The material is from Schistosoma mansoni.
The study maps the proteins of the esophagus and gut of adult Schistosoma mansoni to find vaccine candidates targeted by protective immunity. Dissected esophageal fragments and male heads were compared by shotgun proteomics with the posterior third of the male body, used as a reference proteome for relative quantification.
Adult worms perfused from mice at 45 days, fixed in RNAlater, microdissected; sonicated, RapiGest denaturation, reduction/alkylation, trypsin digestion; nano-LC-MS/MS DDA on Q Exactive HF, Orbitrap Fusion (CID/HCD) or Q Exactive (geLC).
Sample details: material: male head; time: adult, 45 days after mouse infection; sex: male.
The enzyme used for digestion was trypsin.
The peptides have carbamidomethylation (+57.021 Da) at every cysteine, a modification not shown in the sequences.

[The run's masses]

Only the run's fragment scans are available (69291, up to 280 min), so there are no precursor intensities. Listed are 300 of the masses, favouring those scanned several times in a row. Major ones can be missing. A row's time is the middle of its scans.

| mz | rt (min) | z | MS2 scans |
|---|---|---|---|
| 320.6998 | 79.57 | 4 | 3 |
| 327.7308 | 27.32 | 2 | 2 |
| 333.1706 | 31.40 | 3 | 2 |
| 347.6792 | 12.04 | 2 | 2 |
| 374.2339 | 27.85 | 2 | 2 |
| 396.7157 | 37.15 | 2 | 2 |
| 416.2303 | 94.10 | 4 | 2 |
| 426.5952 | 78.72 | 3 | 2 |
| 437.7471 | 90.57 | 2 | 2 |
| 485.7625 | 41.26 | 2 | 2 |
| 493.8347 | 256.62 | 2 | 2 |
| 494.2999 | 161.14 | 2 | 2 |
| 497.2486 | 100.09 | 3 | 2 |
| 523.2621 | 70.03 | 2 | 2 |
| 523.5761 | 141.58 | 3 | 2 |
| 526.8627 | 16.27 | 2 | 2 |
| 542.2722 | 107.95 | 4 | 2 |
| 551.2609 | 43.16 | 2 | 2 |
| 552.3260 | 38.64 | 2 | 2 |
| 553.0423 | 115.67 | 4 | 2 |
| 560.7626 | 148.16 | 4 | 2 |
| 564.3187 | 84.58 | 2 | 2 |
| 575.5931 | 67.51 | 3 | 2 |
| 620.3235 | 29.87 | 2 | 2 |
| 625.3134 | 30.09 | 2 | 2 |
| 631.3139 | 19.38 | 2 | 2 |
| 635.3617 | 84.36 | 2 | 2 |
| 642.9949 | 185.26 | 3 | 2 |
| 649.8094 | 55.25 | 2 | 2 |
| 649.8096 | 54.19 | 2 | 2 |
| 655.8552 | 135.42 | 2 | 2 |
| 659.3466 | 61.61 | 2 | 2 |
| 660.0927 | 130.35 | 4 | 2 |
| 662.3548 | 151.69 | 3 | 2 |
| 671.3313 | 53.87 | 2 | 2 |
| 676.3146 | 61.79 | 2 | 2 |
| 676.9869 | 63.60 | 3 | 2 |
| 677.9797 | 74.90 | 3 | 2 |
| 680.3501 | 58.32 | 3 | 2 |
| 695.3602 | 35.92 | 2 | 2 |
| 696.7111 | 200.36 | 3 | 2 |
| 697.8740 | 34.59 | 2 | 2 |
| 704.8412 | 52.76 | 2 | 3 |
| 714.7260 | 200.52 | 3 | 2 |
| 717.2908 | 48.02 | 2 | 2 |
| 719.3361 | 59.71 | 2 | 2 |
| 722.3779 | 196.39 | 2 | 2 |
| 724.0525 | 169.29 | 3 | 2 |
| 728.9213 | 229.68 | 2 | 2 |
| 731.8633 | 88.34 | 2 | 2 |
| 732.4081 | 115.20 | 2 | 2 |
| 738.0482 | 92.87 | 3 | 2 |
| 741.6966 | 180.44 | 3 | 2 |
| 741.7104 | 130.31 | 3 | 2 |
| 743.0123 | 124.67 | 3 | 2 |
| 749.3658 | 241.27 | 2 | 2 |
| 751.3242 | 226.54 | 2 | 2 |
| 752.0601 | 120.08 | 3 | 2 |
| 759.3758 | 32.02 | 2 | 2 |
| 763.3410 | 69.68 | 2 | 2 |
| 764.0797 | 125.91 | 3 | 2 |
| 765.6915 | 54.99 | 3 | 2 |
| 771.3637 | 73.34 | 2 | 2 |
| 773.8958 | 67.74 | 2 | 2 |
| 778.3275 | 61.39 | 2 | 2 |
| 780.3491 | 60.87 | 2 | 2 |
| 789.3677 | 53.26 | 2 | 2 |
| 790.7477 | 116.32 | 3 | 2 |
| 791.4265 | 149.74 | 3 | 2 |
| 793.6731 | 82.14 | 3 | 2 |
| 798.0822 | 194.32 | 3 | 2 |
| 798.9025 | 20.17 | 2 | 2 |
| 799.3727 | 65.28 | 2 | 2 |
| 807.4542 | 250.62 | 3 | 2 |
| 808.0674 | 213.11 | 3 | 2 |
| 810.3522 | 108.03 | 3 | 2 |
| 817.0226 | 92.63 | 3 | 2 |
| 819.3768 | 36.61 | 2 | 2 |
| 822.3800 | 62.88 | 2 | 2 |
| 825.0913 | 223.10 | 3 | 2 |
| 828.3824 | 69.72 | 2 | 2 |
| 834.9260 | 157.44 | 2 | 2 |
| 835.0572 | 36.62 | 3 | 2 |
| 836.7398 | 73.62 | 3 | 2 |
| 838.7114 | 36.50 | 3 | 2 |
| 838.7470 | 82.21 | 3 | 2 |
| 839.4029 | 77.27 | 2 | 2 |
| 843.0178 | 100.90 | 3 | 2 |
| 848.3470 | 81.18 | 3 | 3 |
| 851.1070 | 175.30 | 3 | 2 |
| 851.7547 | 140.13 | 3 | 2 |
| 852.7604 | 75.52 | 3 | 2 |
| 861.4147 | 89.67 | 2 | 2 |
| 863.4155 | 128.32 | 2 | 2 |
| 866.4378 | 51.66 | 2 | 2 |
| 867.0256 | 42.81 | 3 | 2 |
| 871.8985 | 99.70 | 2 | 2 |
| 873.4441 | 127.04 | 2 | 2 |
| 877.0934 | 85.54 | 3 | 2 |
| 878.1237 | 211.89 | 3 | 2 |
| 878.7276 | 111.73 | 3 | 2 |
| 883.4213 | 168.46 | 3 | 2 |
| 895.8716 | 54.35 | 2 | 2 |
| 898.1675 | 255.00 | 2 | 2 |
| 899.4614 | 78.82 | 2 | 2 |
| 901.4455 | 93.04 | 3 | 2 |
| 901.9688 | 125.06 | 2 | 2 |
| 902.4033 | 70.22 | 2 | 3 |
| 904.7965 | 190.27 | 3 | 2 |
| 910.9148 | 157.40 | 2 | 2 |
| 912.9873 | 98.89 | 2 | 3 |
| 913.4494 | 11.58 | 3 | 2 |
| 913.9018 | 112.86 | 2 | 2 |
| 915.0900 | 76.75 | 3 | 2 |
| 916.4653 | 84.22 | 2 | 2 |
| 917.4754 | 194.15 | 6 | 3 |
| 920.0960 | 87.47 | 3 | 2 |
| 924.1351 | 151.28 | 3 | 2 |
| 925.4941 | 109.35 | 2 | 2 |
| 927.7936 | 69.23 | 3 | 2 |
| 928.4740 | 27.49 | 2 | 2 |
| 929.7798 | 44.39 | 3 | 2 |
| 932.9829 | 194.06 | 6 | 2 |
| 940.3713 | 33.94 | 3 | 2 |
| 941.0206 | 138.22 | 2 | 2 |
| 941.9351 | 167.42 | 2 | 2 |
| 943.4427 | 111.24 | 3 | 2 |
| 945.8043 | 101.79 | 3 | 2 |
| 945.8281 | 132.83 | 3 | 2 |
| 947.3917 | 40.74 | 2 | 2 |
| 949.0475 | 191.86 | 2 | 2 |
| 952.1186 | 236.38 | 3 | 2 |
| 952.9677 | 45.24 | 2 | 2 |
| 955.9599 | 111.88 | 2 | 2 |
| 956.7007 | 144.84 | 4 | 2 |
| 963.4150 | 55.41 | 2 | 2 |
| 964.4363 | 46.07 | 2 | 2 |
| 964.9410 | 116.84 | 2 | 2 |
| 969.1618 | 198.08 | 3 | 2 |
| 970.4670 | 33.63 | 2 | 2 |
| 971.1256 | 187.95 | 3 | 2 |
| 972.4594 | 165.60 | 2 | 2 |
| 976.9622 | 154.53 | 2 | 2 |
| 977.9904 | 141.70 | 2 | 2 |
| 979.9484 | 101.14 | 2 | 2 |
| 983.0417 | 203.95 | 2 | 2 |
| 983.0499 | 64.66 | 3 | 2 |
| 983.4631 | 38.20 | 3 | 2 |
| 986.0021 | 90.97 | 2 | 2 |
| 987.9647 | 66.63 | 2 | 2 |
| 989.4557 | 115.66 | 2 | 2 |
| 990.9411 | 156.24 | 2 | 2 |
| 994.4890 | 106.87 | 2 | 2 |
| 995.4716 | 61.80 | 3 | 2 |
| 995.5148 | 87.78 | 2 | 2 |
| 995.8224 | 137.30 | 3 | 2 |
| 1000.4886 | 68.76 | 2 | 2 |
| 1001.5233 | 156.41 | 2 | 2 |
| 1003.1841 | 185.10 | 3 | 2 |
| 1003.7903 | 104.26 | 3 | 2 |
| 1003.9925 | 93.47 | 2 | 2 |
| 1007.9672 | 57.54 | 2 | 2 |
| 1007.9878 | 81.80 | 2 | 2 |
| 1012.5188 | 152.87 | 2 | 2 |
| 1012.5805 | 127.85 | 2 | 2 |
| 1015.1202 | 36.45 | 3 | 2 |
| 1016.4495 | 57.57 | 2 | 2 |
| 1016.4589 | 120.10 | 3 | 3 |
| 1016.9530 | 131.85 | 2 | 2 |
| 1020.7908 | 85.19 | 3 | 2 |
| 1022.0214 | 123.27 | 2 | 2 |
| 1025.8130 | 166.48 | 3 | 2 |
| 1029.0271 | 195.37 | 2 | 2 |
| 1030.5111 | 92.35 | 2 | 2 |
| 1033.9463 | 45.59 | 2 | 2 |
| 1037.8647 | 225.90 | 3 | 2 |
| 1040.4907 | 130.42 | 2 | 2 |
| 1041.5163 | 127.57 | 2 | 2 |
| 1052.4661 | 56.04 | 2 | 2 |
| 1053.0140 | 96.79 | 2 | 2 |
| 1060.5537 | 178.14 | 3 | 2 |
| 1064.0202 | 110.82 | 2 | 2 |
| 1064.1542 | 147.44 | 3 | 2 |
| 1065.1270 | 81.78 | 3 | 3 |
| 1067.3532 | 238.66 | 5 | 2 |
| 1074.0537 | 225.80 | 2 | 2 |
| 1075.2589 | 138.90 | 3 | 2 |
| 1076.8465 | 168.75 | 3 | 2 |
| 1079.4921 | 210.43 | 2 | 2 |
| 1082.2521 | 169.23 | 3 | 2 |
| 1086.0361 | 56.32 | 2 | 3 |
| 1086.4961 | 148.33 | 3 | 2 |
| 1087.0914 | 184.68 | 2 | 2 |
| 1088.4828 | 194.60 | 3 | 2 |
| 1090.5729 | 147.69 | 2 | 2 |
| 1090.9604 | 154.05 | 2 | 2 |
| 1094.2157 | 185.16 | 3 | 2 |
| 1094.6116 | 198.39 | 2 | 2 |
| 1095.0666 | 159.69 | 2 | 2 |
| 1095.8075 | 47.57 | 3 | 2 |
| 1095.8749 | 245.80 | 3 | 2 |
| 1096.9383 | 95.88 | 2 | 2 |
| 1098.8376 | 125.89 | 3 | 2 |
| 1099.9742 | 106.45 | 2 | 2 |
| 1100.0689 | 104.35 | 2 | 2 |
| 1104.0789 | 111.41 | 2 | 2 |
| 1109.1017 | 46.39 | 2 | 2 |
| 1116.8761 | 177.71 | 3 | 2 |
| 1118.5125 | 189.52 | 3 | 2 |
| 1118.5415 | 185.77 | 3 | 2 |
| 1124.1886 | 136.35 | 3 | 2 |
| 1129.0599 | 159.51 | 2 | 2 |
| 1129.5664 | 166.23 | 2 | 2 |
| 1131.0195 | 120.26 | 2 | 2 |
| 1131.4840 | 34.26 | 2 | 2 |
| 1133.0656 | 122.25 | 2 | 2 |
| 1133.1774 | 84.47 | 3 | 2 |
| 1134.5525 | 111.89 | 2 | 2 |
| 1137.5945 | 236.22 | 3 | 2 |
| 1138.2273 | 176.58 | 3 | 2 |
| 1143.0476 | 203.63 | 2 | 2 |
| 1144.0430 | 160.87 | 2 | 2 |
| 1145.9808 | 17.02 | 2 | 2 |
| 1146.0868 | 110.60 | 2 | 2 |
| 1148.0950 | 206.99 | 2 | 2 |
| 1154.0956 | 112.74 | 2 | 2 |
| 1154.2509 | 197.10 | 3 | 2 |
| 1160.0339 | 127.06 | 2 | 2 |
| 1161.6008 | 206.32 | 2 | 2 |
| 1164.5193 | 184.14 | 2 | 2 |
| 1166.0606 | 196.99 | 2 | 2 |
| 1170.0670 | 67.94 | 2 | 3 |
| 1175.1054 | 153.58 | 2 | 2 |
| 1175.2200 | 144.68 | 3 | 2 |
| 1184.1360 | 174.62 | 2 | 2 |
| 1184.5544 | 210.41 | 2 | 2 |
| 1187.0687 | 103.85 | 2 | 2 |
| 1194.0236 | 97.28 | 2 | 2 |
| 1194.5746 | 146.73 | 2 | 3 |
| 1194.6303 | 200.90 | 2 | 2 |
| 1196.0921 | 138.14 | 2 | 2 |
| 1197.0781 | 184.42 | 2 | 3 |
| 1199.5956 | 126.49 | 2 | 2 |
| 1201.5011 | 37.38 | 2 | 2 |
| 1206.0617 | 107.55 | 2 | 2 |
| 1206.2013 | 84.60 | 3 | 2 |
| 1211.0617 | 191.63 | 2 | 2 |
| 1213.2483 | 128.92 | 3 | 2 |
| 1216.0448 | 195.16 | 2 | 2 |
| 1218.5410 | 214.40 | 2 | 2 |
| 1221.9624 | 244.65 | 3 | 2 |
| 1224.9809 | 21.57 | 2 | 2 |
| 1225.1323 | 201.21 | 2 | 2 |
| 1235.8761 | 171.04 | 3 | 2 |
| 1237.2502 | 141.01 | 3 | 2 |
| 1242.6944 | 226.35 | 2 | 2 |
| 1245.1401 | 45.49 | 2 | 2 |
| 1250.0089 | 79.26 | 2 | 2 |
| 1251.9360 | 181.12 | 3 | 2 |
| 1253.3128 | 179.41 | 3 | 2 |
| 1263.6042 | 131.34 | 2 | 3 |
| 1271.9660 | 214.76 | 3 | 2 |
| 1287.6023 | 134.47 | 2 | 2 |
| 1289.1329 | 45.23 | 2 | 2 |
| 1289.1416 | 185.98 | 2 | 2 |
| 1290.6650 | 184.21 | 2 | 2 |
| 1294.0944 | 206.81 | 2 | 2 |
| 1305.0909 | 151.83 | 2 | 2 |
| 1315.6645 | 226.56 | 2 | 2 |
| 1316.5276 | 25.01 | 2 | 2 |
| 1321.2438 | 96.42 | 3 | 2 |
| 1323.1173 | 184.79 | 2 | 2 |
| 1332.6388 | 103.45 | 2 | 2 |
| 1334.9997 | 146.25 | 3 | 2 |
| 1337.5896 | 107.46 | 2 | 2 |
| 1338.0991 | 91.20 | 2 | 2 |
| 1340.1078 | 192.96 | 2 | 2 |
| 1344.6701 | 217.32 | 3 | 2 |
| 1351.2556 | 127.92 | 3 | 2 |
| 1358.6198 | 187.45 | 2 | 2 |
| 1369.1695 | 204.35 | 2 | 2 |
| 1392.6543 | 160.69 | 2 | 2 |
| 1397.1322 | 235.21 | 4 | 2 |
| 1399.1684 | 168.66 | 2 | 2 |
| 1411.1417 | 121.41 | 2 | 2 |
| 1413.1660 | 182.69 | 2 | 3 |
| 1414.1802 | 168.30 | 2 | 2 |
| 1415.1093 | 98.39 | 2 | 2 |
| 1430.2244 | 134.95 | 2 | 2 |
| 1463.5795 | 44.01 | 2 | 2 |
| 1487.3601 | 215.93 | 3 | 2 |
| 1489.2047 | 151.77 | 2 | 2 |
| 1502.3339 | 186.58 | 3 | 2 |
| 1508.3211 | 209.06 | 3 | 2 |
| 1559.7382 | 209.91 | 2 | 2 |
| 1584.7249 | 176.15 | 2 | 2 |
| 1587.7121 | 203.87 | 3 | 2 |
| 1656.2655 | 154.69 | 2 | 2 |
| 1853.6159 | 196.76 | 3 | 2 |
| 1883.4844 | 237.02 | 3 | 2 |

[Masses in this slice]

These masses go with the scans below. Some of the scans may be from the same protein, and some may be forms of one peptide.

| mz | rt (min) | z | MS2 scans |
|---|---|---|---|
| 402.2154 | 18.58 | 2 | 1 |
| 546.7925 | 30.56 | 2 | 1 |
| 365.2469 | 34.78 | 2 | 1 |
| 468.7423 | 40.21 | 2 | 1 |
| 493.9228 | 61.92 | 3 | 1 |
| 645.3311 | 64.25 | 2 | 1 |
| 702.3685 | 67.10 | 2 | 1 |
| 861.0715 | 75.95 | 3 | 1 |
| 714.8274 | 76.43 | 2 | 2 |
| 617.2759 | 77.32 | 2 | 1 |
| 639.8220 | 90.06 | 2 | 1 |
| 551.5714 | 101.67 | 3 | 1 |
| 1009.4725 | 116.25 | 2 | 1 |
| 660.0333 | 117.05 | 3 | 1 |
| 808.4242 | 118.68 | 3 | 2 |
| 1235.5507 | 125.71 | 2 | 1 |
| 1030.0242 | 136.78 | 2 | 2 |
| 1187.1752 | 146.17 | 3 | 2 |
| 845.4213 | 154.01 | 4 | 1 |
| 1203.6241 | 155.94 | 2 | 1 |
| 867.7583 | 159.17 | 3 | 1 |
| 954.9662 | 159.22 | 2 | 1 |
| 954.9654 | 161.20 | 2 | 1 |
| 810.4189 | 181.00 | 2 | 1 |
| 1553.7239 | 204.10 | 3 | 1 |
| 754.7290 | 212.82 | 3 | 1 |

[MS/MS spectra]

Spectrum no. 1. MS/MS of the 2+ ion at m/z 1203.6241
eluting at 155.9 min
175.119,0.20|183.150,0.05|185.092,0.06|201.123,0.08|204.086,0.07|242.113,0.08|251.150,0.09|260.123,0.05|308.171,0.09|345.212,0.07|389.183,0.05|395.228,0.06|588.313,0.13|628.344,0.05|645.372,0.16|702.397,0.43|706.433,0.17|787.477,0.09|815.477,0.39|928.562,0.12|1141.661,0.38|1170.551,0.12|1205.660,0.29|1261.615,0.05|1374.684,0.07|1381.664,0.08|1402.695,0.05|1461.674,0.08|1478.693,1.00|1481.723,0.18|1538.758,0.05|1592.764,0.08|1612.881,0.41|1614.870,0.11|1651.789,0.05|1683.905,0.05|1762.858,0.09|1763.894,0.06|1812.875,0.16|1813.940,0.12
Possible sequences: {"(-17.03)-QLLGIHGLLPPNPQNQDVEGQR": "90%"}
Annotation:
  1478.693 y13
  702.397 b7
  815.477 b8
  175.119 y1
  645.372 b6
  588.313 y5
  1170.551 y10
  928.562 b9
  251.150 internal IH
  308.171 internal GIH
  1461.674 y13-NH3
  1381.664 y12
  395.228 b4
  628.344 b6-NH3

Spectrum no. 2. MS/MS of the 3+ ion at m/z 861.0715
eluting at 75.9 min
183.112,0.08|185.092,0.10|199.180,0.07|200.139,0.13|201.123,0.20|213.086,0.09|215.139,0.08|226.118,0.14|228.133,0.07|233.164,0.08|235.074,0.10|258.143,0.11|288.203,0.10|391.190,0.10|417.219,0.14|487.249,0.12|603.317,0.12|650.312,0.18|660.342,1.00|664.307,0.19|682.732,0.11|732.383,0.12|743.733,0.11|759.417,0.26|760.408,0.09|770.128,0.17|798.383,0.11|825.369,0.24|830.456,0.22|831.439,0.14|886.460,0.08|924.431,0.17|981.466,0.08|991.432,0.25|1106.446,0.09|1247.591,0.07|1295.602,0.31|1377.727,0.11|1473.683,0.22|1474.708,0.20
Possible sequences: {"AKEQLEEESVTSGESM(+15.99)AVGSVAGGGR": "60%"}
Annotation:
  660.342 y8
  759.417 y9
  830.456 y10
  417.219 y5
  200.139 b2
  603.317 y7
  258.143 internal SVA
  183.112 b2-NH3
  228.133 internal AVG

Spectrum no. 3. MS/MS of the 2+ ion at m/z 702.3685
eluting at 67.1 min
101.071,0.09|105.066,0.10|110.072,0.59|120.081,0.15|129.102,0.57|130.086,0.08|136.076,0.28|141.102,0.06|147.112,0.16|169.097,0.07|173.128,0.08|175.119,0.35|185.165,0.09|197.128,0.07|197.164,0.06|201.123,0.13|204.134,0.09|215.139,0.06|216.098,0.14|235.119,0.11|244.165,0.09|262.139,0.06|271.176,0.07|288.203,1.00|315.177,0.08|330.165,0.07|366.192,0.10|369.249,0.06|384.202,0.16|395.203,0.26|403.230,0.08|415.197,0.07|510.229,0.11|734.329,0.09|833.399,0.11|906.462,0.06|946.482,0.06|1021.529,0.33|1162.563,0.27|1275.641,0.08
Possible sequences: {"KLSELVTDDDIR": "90%"}
Annotation:
  288.203 y2
  175.119 y1
  1162.563 y10
  833.399 y7
  734.329 y6
  1275.641 y11
  403.230 y3
  330.165 internal LSE
  271.176 y2-NH3
  946.482 y8

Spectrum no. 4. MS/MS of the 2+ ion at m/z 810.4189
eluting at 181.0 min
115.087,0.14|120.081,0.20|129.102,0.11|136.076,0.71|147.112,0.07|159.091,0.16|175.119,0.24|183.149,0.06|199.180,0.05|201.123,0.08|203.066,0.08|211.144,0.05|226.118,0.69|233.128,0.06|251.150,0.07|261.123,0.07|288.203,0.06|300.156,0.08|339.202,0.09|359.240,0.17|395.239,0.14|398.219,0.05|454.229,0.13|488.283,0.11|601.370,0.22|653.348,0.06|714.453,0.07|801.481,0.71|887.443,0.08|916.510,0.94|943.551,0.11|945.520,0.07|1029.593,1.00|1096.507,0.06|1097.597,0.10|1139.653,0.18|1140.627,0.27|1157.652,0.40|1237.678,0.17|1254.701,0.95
Possible sequences: {"SDYPQIDSLLEAIR": "99%"}
Annotation:
  1029.593 y9
  1254.701 y11
  916.510 y8
  801.481 y7
  136.076 imm. Y
  226.118 internal PQ
  1157.652 y10
  1140.627 y10-NH3
  175.119 y1
  601.370 y5
  359.240 y3
  1237.678 y11-NH3
  454.229 internal PQID
  488.283 y4
  339.202 internal PQI
  203.066 b2
  201.123 internal SL
  261.123 internal YP
  714.453 y6
  233.128 internal YP-CO
  288.203 y2

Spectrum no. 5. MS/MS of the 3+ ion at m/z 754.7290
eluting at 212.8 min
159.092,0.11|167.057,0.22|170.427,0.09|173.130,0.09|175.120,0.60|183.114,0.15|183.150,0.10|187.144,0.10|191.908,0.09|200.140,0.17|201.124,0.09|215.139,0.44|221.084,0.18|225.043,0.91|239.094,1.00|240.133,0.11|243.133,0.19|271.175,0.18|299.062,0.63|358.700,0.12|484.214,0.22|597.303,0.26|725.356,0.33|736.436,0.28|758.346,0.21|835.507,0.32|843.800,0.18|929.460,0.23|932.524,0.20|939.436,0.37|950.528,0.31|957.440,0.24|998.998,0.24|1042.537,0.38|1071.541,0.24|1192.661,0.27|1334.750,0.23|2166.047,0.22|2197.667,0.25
Possible sequences: {"DRDPIQMTILEDVFSTIIR": "99%"}
Annotation:
  175.120 y1
  939.436 b8-H2O
  725.356 b6
  835.507 y7
  950.528 y8
  736.436 y6
  1192.661 y10
  597.303 b5
  957.440 b8
  484.214 b4
  932.524 y8-H2O
  271.175 y2-NH3

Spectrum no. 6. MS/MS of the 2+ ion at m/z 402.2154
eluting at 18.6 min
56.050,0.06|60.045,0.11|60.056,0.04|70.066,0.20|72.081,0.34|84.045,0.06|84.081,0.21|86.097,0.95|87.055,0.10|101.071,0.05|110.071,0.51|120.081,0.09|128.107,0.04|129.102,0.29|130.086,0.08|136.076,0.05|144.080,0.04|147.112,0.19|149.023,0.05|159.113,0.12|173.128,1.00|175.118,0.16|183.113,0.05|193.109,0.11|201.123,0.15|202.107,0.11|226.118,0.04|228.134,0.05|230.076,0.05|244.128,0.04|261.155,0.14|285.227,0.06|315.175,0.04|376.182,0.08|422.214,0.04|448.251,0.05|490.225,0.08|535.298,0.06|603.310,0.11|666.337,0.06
Possible sequences: {"SLLNDNK": "95%"}
Annotation:
  173.128 a2
  86.097 imm. L/I
  129.102 y1-H2O
  84.081 imm. K-NH3
  147.112 y1
  201.123 b2
  261.155 y2
  603.310 y5
  60.045 a1
  87.055 imm. N
  490.225 y4
  130.086 y1-NH3
  376.182 y3
  230.076 internal ND
  228.134 internal LN
  183.113 b2-H2O
  244.128 y2-NH3

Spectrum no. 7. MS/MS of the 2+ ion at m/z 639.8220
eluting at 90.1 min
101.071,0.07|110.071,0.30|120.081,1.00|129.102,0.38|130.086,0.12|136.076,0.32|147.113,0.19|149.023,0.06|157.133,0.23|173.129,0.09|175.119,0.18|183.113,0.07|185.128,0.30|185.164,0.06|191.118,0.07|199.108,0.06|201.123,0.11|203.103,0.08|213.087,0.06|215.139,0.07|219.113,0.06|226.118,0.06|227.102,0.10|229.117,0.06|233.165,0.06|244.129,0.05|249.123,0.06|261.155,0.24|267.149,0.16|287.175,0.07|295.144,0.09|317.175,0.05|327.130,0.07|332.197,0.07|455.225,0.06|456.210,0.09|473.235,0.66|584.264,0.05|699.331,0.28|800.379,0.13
Possible sequences: {"IAFFTPEPDNK": "99%"}
Annotation:
  120.081 imm. F
  473.235 y4
  129.102 y1-H2O
  185.128 b2
  699.331 y6
  261.155 y2
  157.133 a2
  147.113 y1
  267.149 internal FF-CO
  800.379 y7
  130.086 y1-NH3
  227.102 internal PE
  456.210 y4-NH3
  295.144 internal FF
  191.118 internal AF-CO
  332.197 b3
  327.130 internal PDN
  249.123 internal FT
  199.108 internal TP
  455.225 y4-H2O
  213.087 internal PD
  219.113 internal AF
  244.129 y2-NH3
  584.264 y5-H2O

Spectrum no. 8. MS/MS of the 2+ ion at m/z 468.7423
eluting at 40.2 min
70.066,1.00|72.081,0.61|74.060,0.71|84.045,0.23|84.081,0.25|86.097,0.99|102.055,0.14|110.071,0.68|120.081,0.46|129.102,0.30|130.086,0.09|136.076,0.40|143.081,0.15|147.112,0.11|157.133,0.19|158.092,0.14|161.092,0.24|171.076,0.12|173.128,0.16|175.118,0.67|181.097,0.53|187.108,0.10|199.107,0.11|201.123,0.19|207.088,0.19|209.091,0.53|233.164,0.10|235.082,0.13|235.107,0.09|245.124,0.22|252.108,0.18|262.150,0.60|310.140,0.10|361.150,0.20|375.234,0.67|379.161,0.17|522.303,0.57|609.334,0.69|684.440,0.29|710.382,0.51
Possible sequences: {"EPTSFISR": "99%"}
Annotation:
  70.066 imm. P
  86.097 imm. L/I
  74.060 imm. T
  609.334 y5
  175.118 y1
  375.234 y3
  262.150 y2
  522.303 y4
  209.091 b2-H2O
  710.382 y6
  120.081 imm. F
  84.045 imm. E-H2O
  245.124 y2-NH3
  201.123 internal IS
  173.128 internal IS-CO
  102.055 a1
  158.092 y1-NH3
  199.107 a2
  310.140 b3-H2O
  235.107 internal SF

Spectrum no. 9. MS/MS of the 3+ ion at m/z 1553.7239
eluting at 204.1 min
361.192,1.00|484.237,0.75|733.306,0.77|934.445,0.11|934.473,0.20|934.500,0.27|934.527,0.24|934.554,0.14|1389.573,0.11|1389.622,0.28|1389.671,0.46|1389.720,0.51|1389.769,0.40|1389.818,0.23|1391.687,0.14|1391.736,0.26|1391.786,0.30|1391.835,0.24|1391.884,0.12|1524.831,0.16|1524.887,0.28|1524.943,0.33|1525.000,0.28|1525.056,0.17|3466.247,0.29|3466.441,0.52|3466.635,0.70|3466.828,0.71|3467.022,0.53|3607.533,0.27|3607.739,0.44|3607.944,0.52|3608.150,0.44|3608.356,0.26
Possible sequences: not identified

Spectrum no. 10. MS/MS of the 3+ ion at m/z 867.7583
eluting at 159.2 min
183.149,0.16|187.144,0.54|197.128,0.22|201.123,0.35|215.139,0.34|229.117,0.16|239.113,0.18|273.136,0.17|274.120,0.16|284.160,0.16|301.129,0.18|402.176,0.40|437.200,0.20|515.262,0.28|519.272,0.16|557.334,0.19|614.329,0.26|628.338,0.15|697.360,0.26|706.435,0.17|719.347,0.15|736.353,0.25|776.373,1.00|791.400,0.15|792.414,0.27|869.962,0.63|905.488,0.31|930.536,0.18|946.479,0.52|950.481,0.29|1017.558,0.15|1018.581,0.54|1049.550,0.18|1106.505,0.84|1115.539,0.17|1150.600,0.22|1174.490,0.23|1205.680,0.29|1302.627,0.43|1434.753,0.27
Possible sequences: {"TPIIFVLSNQSNLGECTSQMAYK": "55%"}
Annotation:
  1174.490 y10

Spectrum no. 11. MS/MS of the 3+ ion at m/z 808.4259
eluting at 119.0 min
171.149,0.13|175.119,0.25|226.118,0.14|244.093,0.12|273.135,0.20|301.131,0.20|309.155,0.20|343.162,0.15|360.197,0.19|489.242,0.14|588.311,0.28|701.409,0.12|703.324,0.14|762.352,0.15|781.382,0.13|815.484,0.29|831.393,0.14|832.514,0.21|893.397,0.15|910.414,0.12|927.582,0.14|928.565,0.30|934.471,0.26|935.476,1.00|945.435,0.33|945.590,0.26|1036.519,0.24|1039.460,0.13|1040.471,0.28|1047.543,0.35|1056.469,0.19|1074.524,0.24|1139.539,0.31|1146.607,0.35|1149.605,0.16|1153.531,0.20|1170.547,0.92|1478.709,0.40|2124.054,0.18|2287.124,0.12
Relative to scan 1, the neutral mass is about 17.02 Da heavier. Shared peaks include scan 1's y1, y5, y10 and y13. Shifted by that mass: that scan's b8 to 832.514, b9 to 945.590.
Possible sequences: {"QLLGIHGLLPPNPQNQDVEGQR": "90%"}
Annotation:
  1170.547 y10
  1478.709 y13
  945.435 y8
  928.565 b9-NH3
  815.484 b8-NH3
  588.311 y5
  945.590 b9
  175.119 y1
  832.514 b8
  1153.531 y10-NH3
  309.155 internal PPN
  1056.469 y9-NH3
  360.197 y3
  343.162 y6-H2O++
  226.118 internal PQ
  831.393 y7
  927.582 b9-H2O
  489.242 y4
  703.324 y6
  701.409 b7-H2O
  244.093 internal QD

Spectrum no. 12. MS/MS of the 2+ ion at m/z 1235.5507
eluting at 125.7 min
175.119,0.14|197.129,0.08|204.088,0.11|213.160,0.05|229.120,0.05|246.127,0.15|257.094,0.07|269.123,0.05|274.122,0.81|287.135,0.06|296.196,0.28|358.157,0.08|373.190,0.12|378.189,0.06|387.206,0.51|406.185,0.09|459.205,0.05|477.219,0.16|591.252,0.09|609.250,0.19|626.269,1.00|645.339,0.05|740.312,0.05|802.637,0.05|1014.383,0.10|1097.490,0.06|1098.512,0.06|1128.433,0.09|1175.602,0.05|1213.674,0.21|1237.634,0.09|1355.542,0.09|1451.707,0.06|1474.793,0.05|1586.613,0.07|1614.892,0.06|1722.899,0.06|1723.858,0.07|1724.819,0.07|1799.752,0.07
Possible sequences: {"LCLVGQTIDDNLNNCNPGNHAM": "90%"}
Annotation:
  626.269 y6
  274.122 b2
  387.206 b3
  609.250 y6-NH3
  477.219 internal PGNHA
  246.127 a2
  373.190 internal CLV
  1014.383 y9
  1128.433 y10
  406.185 internal PGNH
  1355.542 y12
  358.157 y3
  1799.752 y16
  1098.512 b10-NH3
  287.135 internal GQT
  269.123 internal NPG
  213.160 internal LV
  229.120 internal ID
  740.312 y7

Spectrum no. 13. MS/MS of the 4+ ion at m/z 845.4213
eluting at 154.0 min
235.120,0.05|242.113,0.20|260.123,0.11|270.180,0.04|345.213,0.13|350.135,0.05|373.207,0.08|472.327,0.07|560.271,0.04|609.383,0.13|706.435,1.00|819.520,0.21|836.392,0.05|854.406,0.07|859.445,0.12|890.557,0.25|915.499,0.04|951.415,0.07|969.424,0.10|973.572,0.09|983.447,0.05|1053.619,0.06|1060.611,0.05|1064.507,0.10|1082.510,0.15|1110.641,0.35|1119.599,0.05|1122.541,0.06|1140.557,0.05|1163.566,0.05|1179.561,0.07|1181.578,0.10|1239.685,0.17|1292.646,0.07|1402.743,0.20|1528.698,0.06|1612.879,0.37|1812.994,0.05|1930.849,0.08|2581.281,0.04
Possible sequences: {"HLHITDHQGTPYGSSSPDFQLSPEFVLQLK": "60%"}
Annotation:
  973.572 y8
  1930.849 b18
  1122.541 b10-H2O
  1060.611 y9
  1140.557 b10

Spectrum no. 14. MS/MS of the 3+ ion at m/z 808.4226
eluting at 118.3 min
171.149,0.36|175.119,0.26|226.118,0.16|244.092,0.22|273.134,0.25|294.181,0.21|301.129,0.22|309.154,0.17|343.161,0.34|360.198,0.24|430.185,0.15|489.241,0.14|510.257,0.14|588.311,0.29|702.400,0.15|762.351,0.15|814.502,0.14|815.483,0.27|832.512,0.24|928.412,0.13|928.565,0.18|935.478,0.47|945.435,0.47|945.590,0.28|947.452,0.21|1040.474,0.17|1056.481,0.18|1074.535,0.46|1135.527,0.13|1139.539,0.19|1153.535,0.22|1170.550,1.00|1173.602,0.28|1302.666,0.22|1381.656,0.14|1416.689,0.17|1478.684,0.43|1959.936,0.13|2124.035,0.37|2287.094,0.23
Same precursor as scan 11. Shared peaks include scan 11's b9, y1, y3, y4, y5, y8, y10 and y13.
Possible sequences: {"QLLGIHGLLPPNPQNQDVEGQR": "90%"}
Annotation:
  1170.550 y10
  945.435 y8
  1478.684 y13
  343.161 y6-H2O++
  588.311 y5
  945.590 b9
  815.483 b8-NH3
  175.119 y1
  832.512 b8
  360.198 y3
  1153.535 y10-NH3
  244.092 internal QD
  928.565 b9-NH3
  1056.481 y9-NH3
  309.154 internal PPN
  226.118 internal PQ
  702.400 b7-NH3
  1381.656 y12
  489.241 y4
  814.502 b8-H2O
  928.412 y8-NH3

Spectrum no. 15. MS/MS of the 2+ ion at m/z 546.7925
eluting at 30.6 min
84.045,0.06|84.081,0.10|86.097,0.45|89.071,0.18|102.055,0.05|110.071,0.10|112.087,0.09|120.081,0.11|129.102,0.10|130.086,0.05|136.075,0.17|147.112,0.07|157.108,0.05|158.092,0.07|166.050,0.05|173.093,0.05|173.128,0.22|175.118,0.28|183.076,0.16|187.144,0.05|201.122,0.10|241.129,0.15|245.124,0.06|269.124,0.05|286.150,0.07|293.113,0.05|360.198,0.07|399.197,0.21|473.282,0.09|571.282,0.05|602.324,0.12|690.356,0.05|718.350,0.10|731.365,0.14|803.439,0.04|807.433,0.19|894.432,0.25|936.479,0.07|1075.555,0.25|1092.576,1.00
Possible sequences: {"REPTSFISR": "99%"}
Annotation:
  1092.576 prec
  86.097 imm. L/I
  175.118 y1
  807.433 y7
  120.081 imm. F
  718.350 b6
  112.087 imm. R-NH3
  936.479 y8
  286.150 b2
  158.092 y1-NH3
  84.045 imm. E-H2O
  245.124 y2-NH3
  157.108 y1-H2O
  269.124 b2-NH3
  571.282 b5
  690.356 a6
  102.055 imm. E

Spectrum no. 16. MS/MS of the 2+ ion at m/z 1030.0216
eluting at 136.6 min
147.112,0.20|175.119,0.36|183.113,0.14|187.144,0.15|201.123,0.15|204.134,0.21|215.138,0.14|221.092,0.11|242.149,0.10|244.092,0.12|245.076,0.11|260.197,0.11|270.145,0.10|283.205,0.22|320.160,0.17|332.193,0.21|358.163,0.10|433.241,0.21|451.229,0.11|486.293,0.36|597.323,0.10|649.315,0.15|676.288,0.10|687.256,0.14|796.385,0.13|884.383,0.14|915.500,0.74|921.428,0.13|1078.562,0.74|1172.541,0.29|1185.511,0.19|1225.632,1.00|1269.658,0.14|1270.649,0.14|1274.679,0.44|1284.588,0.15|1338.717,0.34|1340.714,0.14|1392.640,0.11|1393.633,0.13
Possible sequences: {"ISENNYLFYGGGGASIGIAR": "90%"}
Annotation:
  1225.632 y13
  1078.562 y12
  915.500 y11
  175.119 y1
  1338.717 y14
  201.123 b2
  183.113 b2-H2O
  244.092 internal EN
  221.092 internal YG
  242.149 internal GIA

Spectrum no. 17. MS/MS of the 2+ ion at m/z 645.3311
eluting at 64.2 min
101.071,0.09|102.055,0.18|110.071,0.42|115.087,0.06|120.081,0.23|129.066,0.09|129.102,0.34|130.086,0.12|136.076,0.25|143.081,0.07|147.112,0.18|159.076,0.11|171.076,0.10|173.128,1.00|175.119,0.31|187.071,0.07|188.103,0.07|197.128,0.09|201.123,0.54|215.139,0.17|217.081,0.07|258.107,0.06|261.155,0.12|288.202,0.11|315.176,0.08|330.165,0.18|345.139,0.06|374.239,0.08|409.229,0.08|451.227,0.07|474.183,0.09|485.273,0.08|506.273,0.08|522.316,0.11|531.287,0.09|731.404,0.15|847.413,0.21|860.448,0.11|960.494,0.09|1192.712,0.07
Possible sequences: unknown

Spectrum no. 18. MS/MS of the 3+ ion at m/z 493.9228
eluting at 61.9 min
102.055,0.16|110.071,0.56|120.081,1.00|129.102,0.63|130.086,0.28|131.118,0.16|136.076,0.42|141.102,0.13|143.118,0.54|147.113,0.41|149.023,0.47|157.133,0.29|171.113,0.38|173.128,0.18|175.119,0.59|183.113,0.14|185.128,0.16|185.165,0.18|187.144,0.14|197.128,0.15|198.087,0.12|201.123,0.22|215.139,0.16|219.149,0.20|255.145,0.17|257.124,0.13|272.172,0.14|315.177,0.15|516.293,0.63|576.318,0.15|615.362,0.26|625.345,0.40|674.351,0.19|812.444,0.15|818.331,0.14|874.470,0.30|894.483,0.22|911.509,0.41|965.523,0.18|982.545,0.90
Possible sequences: {"FVPACSSIDKLDK": "60%"}
Annotation:
  120.081 imm. F
  129.102 y1-H2O
  147.113 y1
  130.086 y1-NH3
  219.149 a2

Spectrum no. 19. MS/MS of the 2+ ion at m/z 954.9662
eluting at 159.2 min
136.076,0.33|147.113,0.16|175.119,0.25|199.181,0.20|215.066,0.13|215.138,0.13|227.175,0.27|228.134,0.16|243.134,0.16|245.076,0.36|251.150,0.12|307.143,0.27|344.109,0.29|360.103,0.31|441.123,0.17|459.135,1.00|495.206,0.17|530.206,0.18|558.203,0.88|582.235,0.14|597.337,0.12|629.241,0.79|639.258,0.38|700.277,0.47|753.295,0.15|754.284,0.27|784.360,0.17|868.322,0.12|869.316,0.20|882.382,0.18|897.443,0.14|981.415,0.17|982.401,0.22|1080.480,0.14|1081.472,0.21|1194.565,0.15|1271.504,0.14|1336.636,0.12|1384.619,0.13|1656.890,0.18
Possible sequences: {"LLVQAIMEEGFSEDEAK": "90%"}
Annotation:
  227.175 b2
  199.181 a2
  882.382 y8
  147.113 y1
  1271.504 y11

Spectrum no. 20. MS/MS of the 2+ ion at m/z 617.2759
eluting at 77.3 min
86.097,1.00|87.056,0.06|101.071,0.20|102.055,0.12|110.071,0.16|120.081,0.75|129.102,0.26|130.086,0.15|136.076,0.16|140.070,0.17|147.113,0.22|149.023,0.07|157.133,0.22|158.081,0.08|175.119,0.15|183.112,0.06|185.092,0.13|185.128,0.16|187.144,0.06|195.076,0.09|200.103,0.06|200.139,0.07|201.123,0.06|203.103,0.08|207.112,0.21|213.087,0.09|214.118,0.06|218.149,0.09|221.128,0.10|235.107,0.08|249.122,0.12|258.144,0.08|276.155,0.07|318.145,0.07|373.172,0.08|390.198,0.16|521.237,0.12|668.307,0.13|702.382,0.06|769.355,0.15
Possible sequences: {"ETSFTFMNEK": "99%"}
Annotation:
  120.081 imm. F
  129.102 y1-H2O
  147.113 y1
  390.198 y3
  130.086 y1-NH3
  769.355 y6
  668.307 y5
  102.055 a1
  521.237 y4
  213.087 b2-H2O
  203.103 a2
  258.144 y2-H2O
  373.172 y3-NH3
  276.155 y2
  87.056 imm. N

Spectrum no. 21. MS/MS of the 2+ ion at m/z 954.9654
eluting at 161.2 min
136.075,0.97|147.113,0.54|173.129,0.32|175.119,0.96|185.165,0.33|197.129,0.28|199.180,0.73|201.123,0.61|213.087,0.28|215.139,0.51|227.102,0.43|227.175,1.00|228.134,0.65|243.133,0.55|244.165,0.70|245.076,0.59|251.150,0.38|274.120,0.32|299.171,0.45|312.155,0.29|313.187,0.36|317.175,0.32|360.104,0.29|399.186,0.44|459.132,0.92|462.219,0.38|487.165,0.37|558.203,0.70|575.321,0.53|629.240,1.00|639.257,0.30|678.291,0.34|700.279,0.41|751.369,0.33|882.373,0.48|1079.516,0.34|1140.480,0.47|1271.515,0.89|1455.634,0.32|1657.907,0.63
The same precursor as scan 19, but 2 min later. The peaks in common include scan 19's b2, y1, y8 and y11.
Possible sequences: {"LLVQAIMEEGFSEDEAK": "99%"}
Annotation:
  227.175 b2
  1271.515 y11
  199.180 a2
  201.123 y2-NH3
  147.113 y1
  882.373 y8
  1140.480 y10
  299.171 internal VQA
  462.219 y4
  313.187 internal QAI
  678.291 y6
  1455.634 y13

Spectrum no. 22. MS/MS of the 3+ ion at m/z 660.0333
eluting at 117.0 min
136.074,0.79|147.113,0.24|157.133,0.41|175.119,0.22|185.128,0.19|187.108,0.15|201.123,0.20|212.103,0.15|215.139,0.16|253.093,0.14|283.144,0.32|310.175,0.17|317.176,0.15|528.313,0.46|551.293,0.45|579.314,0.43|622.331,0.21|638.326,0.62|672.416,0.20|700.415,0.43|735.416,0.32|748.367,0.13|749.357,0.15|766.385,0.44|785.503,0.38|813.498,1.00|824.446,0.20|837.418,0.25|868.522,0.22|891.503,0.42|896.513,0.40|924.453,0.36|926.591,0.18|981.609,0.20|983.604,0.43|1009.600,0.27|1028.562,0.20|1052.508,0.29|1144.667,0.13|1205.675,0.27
Possible sequences: {"FIRPSVLIGASAQSGAFTR": "99%"}
Annotation:
  813.498 b7
  638.326 y6
  551.293 y5
  766.385 y7
  700.415 b6
  983.604 b9
  785.503 a7
  924.453 y9
  1052.508 y11
  837.418 y8
  175.119 y1
  672.416 a6
  926.591 b8
  749.357 y7-NH3
  187.108 internal SV
  748.367 y7-H2O

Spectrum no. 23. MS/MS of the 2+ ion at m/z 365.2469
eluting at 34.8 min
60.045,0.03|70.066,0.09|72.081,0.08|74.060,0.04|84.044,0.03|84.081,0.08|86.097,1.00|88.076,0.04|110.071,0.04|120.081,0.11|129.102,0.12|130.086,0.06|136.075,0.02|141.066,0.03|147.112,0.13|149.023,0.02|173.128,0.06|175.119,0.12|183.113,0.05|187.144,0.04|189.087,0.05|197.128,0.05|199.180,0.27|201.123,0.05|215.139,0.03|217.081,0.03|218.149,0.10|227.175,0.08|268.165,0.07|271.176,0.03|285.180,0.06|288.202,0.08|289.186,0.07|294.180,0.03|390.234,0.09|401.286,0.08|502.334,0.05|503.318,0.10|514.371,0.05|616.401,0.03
Possible sequences: {"LLLTAAK": "99%"}
Annotation:
  86.097 imm. L/I
  199.180 a2
  147.112 y1
  129.102 y1-H2O
  503.318 y5
  218.149 y2
  390.234 y4
  84.081 imm. K-NH3
  227.175 b2
  289.186 y3
  130.086 y1-NH3
  201.123 y2-NH3
  197.128 internal LT-H2O
  187.144 internal LT-CO
  74.060 imm. T
  271.176 y3-H2O
  616.401 y6
  215.139 internal LT

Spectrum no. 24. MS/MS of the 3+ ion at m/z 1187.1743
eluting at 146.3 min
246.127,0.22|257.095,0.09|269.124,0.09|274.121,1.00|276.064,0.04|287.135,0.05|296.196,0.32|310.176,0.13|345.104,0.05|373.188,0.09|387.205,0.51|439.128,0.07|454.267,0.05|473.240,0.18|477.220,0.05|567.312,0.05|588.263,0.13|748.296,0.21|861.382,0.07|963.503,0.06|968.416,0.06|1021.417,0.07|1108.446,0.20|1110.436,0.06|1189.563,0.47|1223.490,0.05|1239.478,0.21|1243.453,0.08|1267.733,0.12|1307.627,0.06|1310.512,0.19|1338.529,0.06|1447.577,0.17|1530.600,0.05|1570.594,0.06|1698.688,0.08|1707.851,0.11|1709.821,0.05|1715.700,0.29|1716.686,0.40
Against scan 12, this peptide measures about 1089.41 Da heavier. Shared peaks include that scan's b2 and b3. Shifted by that mass: scan 12's y3 to 1447.577 (y11 here), y6 to 1715.700 (y14 here).
Possible sequences: {"LCLVGQTIDDNLNNCNPGNHAMSCICDYYK": "90%"}
Annotation:
  274.121 b2
  387.205 b3
  1715.700 y14
  246.127 a2
  1239.478 y9
  748.296 y5
  1108.446 y8
  1310.512 y10
  473.240 y3
  1447.577 y11
  310.176 y2
  588.263 y4
  269.124 internal NPG
  373.188 internal CLV
  1698.688 y14-NH3
  1021.417 y7
  439.128 internal CDY
  861.382 y6
  477.220 internal PGNHA
  345.104 internal DDN
  287.135 internal GQT
  276.064 internal CD

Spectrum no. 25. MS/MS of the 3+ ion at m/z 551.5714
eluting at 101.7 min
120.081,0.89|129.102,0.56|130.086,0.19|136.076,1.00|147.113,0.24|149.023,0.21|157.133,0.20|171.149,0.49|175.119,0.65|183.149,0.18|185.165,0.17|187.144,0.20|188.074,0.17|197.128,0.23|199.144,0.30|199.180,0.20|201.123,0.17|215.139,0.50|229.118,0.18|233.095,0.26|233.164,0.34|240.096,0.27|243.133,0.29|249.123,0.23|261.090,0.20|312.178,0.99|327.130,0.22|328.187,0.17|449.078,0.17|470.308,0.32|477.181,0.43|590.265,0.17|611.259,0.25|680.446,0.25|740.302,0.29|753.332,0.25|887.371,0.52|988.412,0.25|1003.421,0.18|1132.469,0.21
Possible sequences: {"MEFIESYYYDHR": "99%"}
Annotation:
  136.076 imm. Y
  312.178 y2
  120.081 imm. F
  175.119 y1
  233.095 a2
  753.332 y5
  1132.469 y8
  261.090 b2
  1003.421 y7
  590.265 y4
Likely also present: ITFEEFCR (2+, m/z 551.25): b2 215.139, y4 611.259, y5 740.302, y6 887.371, y7 988.412

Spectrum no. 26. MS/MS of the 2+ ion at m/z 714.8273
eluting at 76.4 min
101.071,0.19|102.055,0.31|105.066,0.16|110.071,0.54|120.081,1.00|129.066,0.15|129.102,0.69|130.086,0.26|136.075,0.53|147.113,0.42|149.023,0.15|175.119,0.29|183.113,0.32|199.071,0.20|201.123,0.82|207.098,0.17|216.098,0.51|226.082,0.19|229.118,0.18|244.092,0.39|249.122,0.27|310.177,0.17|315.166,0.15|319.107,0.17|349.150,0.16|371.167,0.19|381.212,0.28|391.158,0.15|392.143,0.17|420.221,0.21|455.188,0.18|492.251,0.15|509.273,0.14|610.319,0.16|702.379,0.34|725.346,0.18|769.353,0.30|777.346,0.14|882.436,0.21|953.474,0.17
Possible sequences: {"EVSCAIMEQAYK": "99%"}
Annotation:
  201.123 a2
  129.102 y1-H2O
  136.075 imm. Y
  147.113 y1
  102.055 a1
  769.353 y6
  381.212 y3
  130.086 y1-NH3
  882.436 y7
  101.071 imm. Q
  229.118 b2
  319.107 internal SCA
  310.177 y2
  953.474 y8
  509.273 y4

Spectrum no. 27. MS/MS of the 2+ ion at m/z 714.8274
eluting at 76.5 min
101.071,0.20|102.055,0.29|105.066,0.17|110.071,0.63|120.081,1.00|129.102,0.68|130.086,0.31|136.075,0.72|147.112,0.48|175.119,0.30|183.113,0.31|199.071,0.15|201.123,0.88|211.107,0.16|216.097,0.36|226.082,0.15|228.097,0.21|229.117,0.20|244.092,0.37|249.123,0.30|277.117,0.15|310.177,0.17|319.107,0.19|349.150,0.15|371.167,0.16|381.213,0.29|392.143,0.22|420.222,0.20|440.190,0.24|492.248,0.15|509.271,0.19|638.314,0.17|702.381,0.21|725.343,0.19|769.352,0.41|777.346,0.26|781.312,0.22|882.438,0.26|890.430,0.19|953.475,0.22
Same precursor as scan 26 and at about the same time. Shared peaks include that scan's b2, y1, y2, y3, y4, y6, y7 and y8.
Possible sequences: {"EVSCAIMEQAYK": "99%"}
Annotation:
  201.123 a2
  136.075 imm. Y
  129.102 y1-H2O
  147.112 y1
  769.352 y6
  130.086 y1-NH3
  381.213 y3
  102.055 a1
  882.438 y7
  953.475 y8
  229.117 b2
  101.071 imm. Q
  319.107 internal SCA
  509.271 y4
  638.314 y5
  310.177 y2
  211.107 b2-H2O
  492.248 y4-NH3

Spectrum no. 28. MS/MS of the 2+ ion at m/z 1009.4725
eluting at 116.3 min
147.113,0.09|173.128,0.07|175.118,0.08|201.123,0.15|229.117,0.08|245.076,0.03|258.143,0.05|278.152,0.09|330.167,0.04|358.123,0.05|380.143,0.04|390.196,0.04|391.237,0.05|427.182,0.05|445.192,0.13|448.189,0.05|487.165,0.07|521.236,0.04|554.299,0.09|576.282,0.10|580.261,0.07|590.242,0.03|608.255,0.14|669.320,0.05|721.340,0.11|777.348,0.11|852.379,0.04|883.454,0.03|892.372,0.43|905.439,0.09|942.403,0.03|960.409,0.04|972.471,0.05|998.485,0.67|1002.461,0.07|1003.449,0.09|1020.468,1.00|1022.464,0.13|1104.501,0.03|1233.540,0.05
Compared with scan 20, this peptide measures about 784.39 Da heavier. The peaks in common include scan 20's y1, y3 and y4.
Possible sequences: {"SLLNDNKETSFTFMNEK": "90%"}
Annotation:
  998.485 b9-NH3
  201.123 b2
  1003.449 y8
  147.113 y1
  173.128 a2
  1233.540 y10
  258.143 y2-H2O
  521.236 y4
  390.196 y3
  1104.501 y9

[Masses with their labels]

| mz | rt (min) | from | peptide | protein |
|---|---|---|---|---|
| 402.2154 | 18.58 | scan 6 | SLLNDNK | PFN1 |
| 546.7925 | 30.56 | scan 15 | REPTSFISR | PFN1 |
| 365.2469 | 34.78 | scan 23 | LLLTAAK | Putative malic enzyme (A0A3Q0KMA4) |
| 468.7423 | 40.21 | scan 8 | EPTSFISR | PFN1 |
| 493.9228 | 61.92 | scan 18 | FVPACSSIDKLDK (uncertain) | histidine--tRNA ligase (A0A3Q0KDC5), if the peptide is right |
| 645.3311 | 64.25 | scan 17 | not assigned | - |
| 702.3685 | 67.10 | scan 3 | KLSELVTDDDIR | Putative malic enzyme (A0A3Q0KMA4) |
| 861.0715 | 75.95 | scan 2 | AKEQLEEESVTSGESM(+15.99)AVGSVAGGGR (uncertain) | histidine--tRNA ligase (A0A3Q0KDC5), if the peptide is right |
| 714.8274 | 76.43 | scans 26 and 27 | EVSCAIMEQAYK | Putative malic enzyme (A0A3Q0KMA4) |
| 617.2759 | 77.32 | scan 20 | ETSFTFMNEK | PFN1 |
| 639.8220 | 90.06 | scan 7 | IAFFTPEPDNK | Putative malic enzyme (A0A3Q0KMA4) |
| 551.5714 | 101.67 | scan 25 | MEFIESYYYDHR | Putative malic enzyme (A0A3Q0KMA4) |
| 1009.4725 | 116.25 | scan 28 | SLLNDNKETSFTFMNEK | PFN1 |
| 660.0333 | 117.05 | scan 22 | FIRPSVLIGASAQSGAFTR | Putative malic enzyme (A0A3Q0KMA4) |
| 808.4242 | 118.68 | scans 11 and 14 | QLLGIHGLLPPNPQNQDVEGQR | Putative malic enzyme (A0A3Q0KMA4) |
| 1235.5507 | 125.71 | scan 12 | LCLVGQTIDDNLNNCNPGNHAM | PFN1 |
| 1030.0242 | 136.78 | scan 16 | ISENNYLFYGGGGASIGIAR | Putative malic enzyme (A0A3Q0KMA4) |
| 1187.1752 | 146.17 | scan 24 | LCLVGQTIDDNLNNCNPGNHAMSCICDYYK | PFN1 |
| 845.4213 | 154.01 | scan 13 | HLHITDHQGTPYGSSSPDFQLSPEFVLQLK (uncertain) | PFN1, if the peptide is right |
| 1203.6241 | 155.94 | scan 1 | (-17.03)-QLLGIHGLLPPNPQNQDVEGQR | Putative malic enzyme (A0A3Q0KMA4) |
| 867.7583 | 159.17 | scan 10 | TPIIFVLSNQSNLGECTSQMAYK (uncertain) | Putative malic enzyme (A0A3Q0KMA4), if the peptide is right |
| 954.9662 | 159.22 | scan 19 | LLVQAIMEEGFSEDEAK | Putative malic enzyme (A0A3Q0KMA4) |
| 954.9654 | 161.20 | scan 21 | LLVQAIMEEGFSEDEAK | Putative malic enzyme (A0A3Q0KMA4) |
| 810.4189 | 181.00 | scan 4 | SDYPQIDSLLEAIR | Putative malic enzyme (A0A3Q0KMA4) |
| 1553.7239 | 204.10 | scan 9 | not assigned | - |
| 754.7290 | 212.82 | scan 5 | DRDPIQMTILEDVFSTIIR | histidine--tRNA ligase (A0A3Q0KDC5) |

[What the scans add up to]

- Scans 1, 3, 4, 7, 11, 14, 16, 19, 21, 22, 23, 25, 26 and 27: 10 peptides of Putative malic enzyme (A0A3Q0KMA4). These scans cover residues 41-62, 297-333, 361-393, 482-500, 517-528 and 531-553 of its 564 residues. Scan 10 may belong here too.
- Scans 6, 8, 12, 15, 20, 24 and 28: 7 peptides of Putative profilin splice variant 4 (PFN1, G4VTE3). These scans cover residues 51-67, 73-81 and 95-124 of its 128 residues. Scan 13 may belong here too.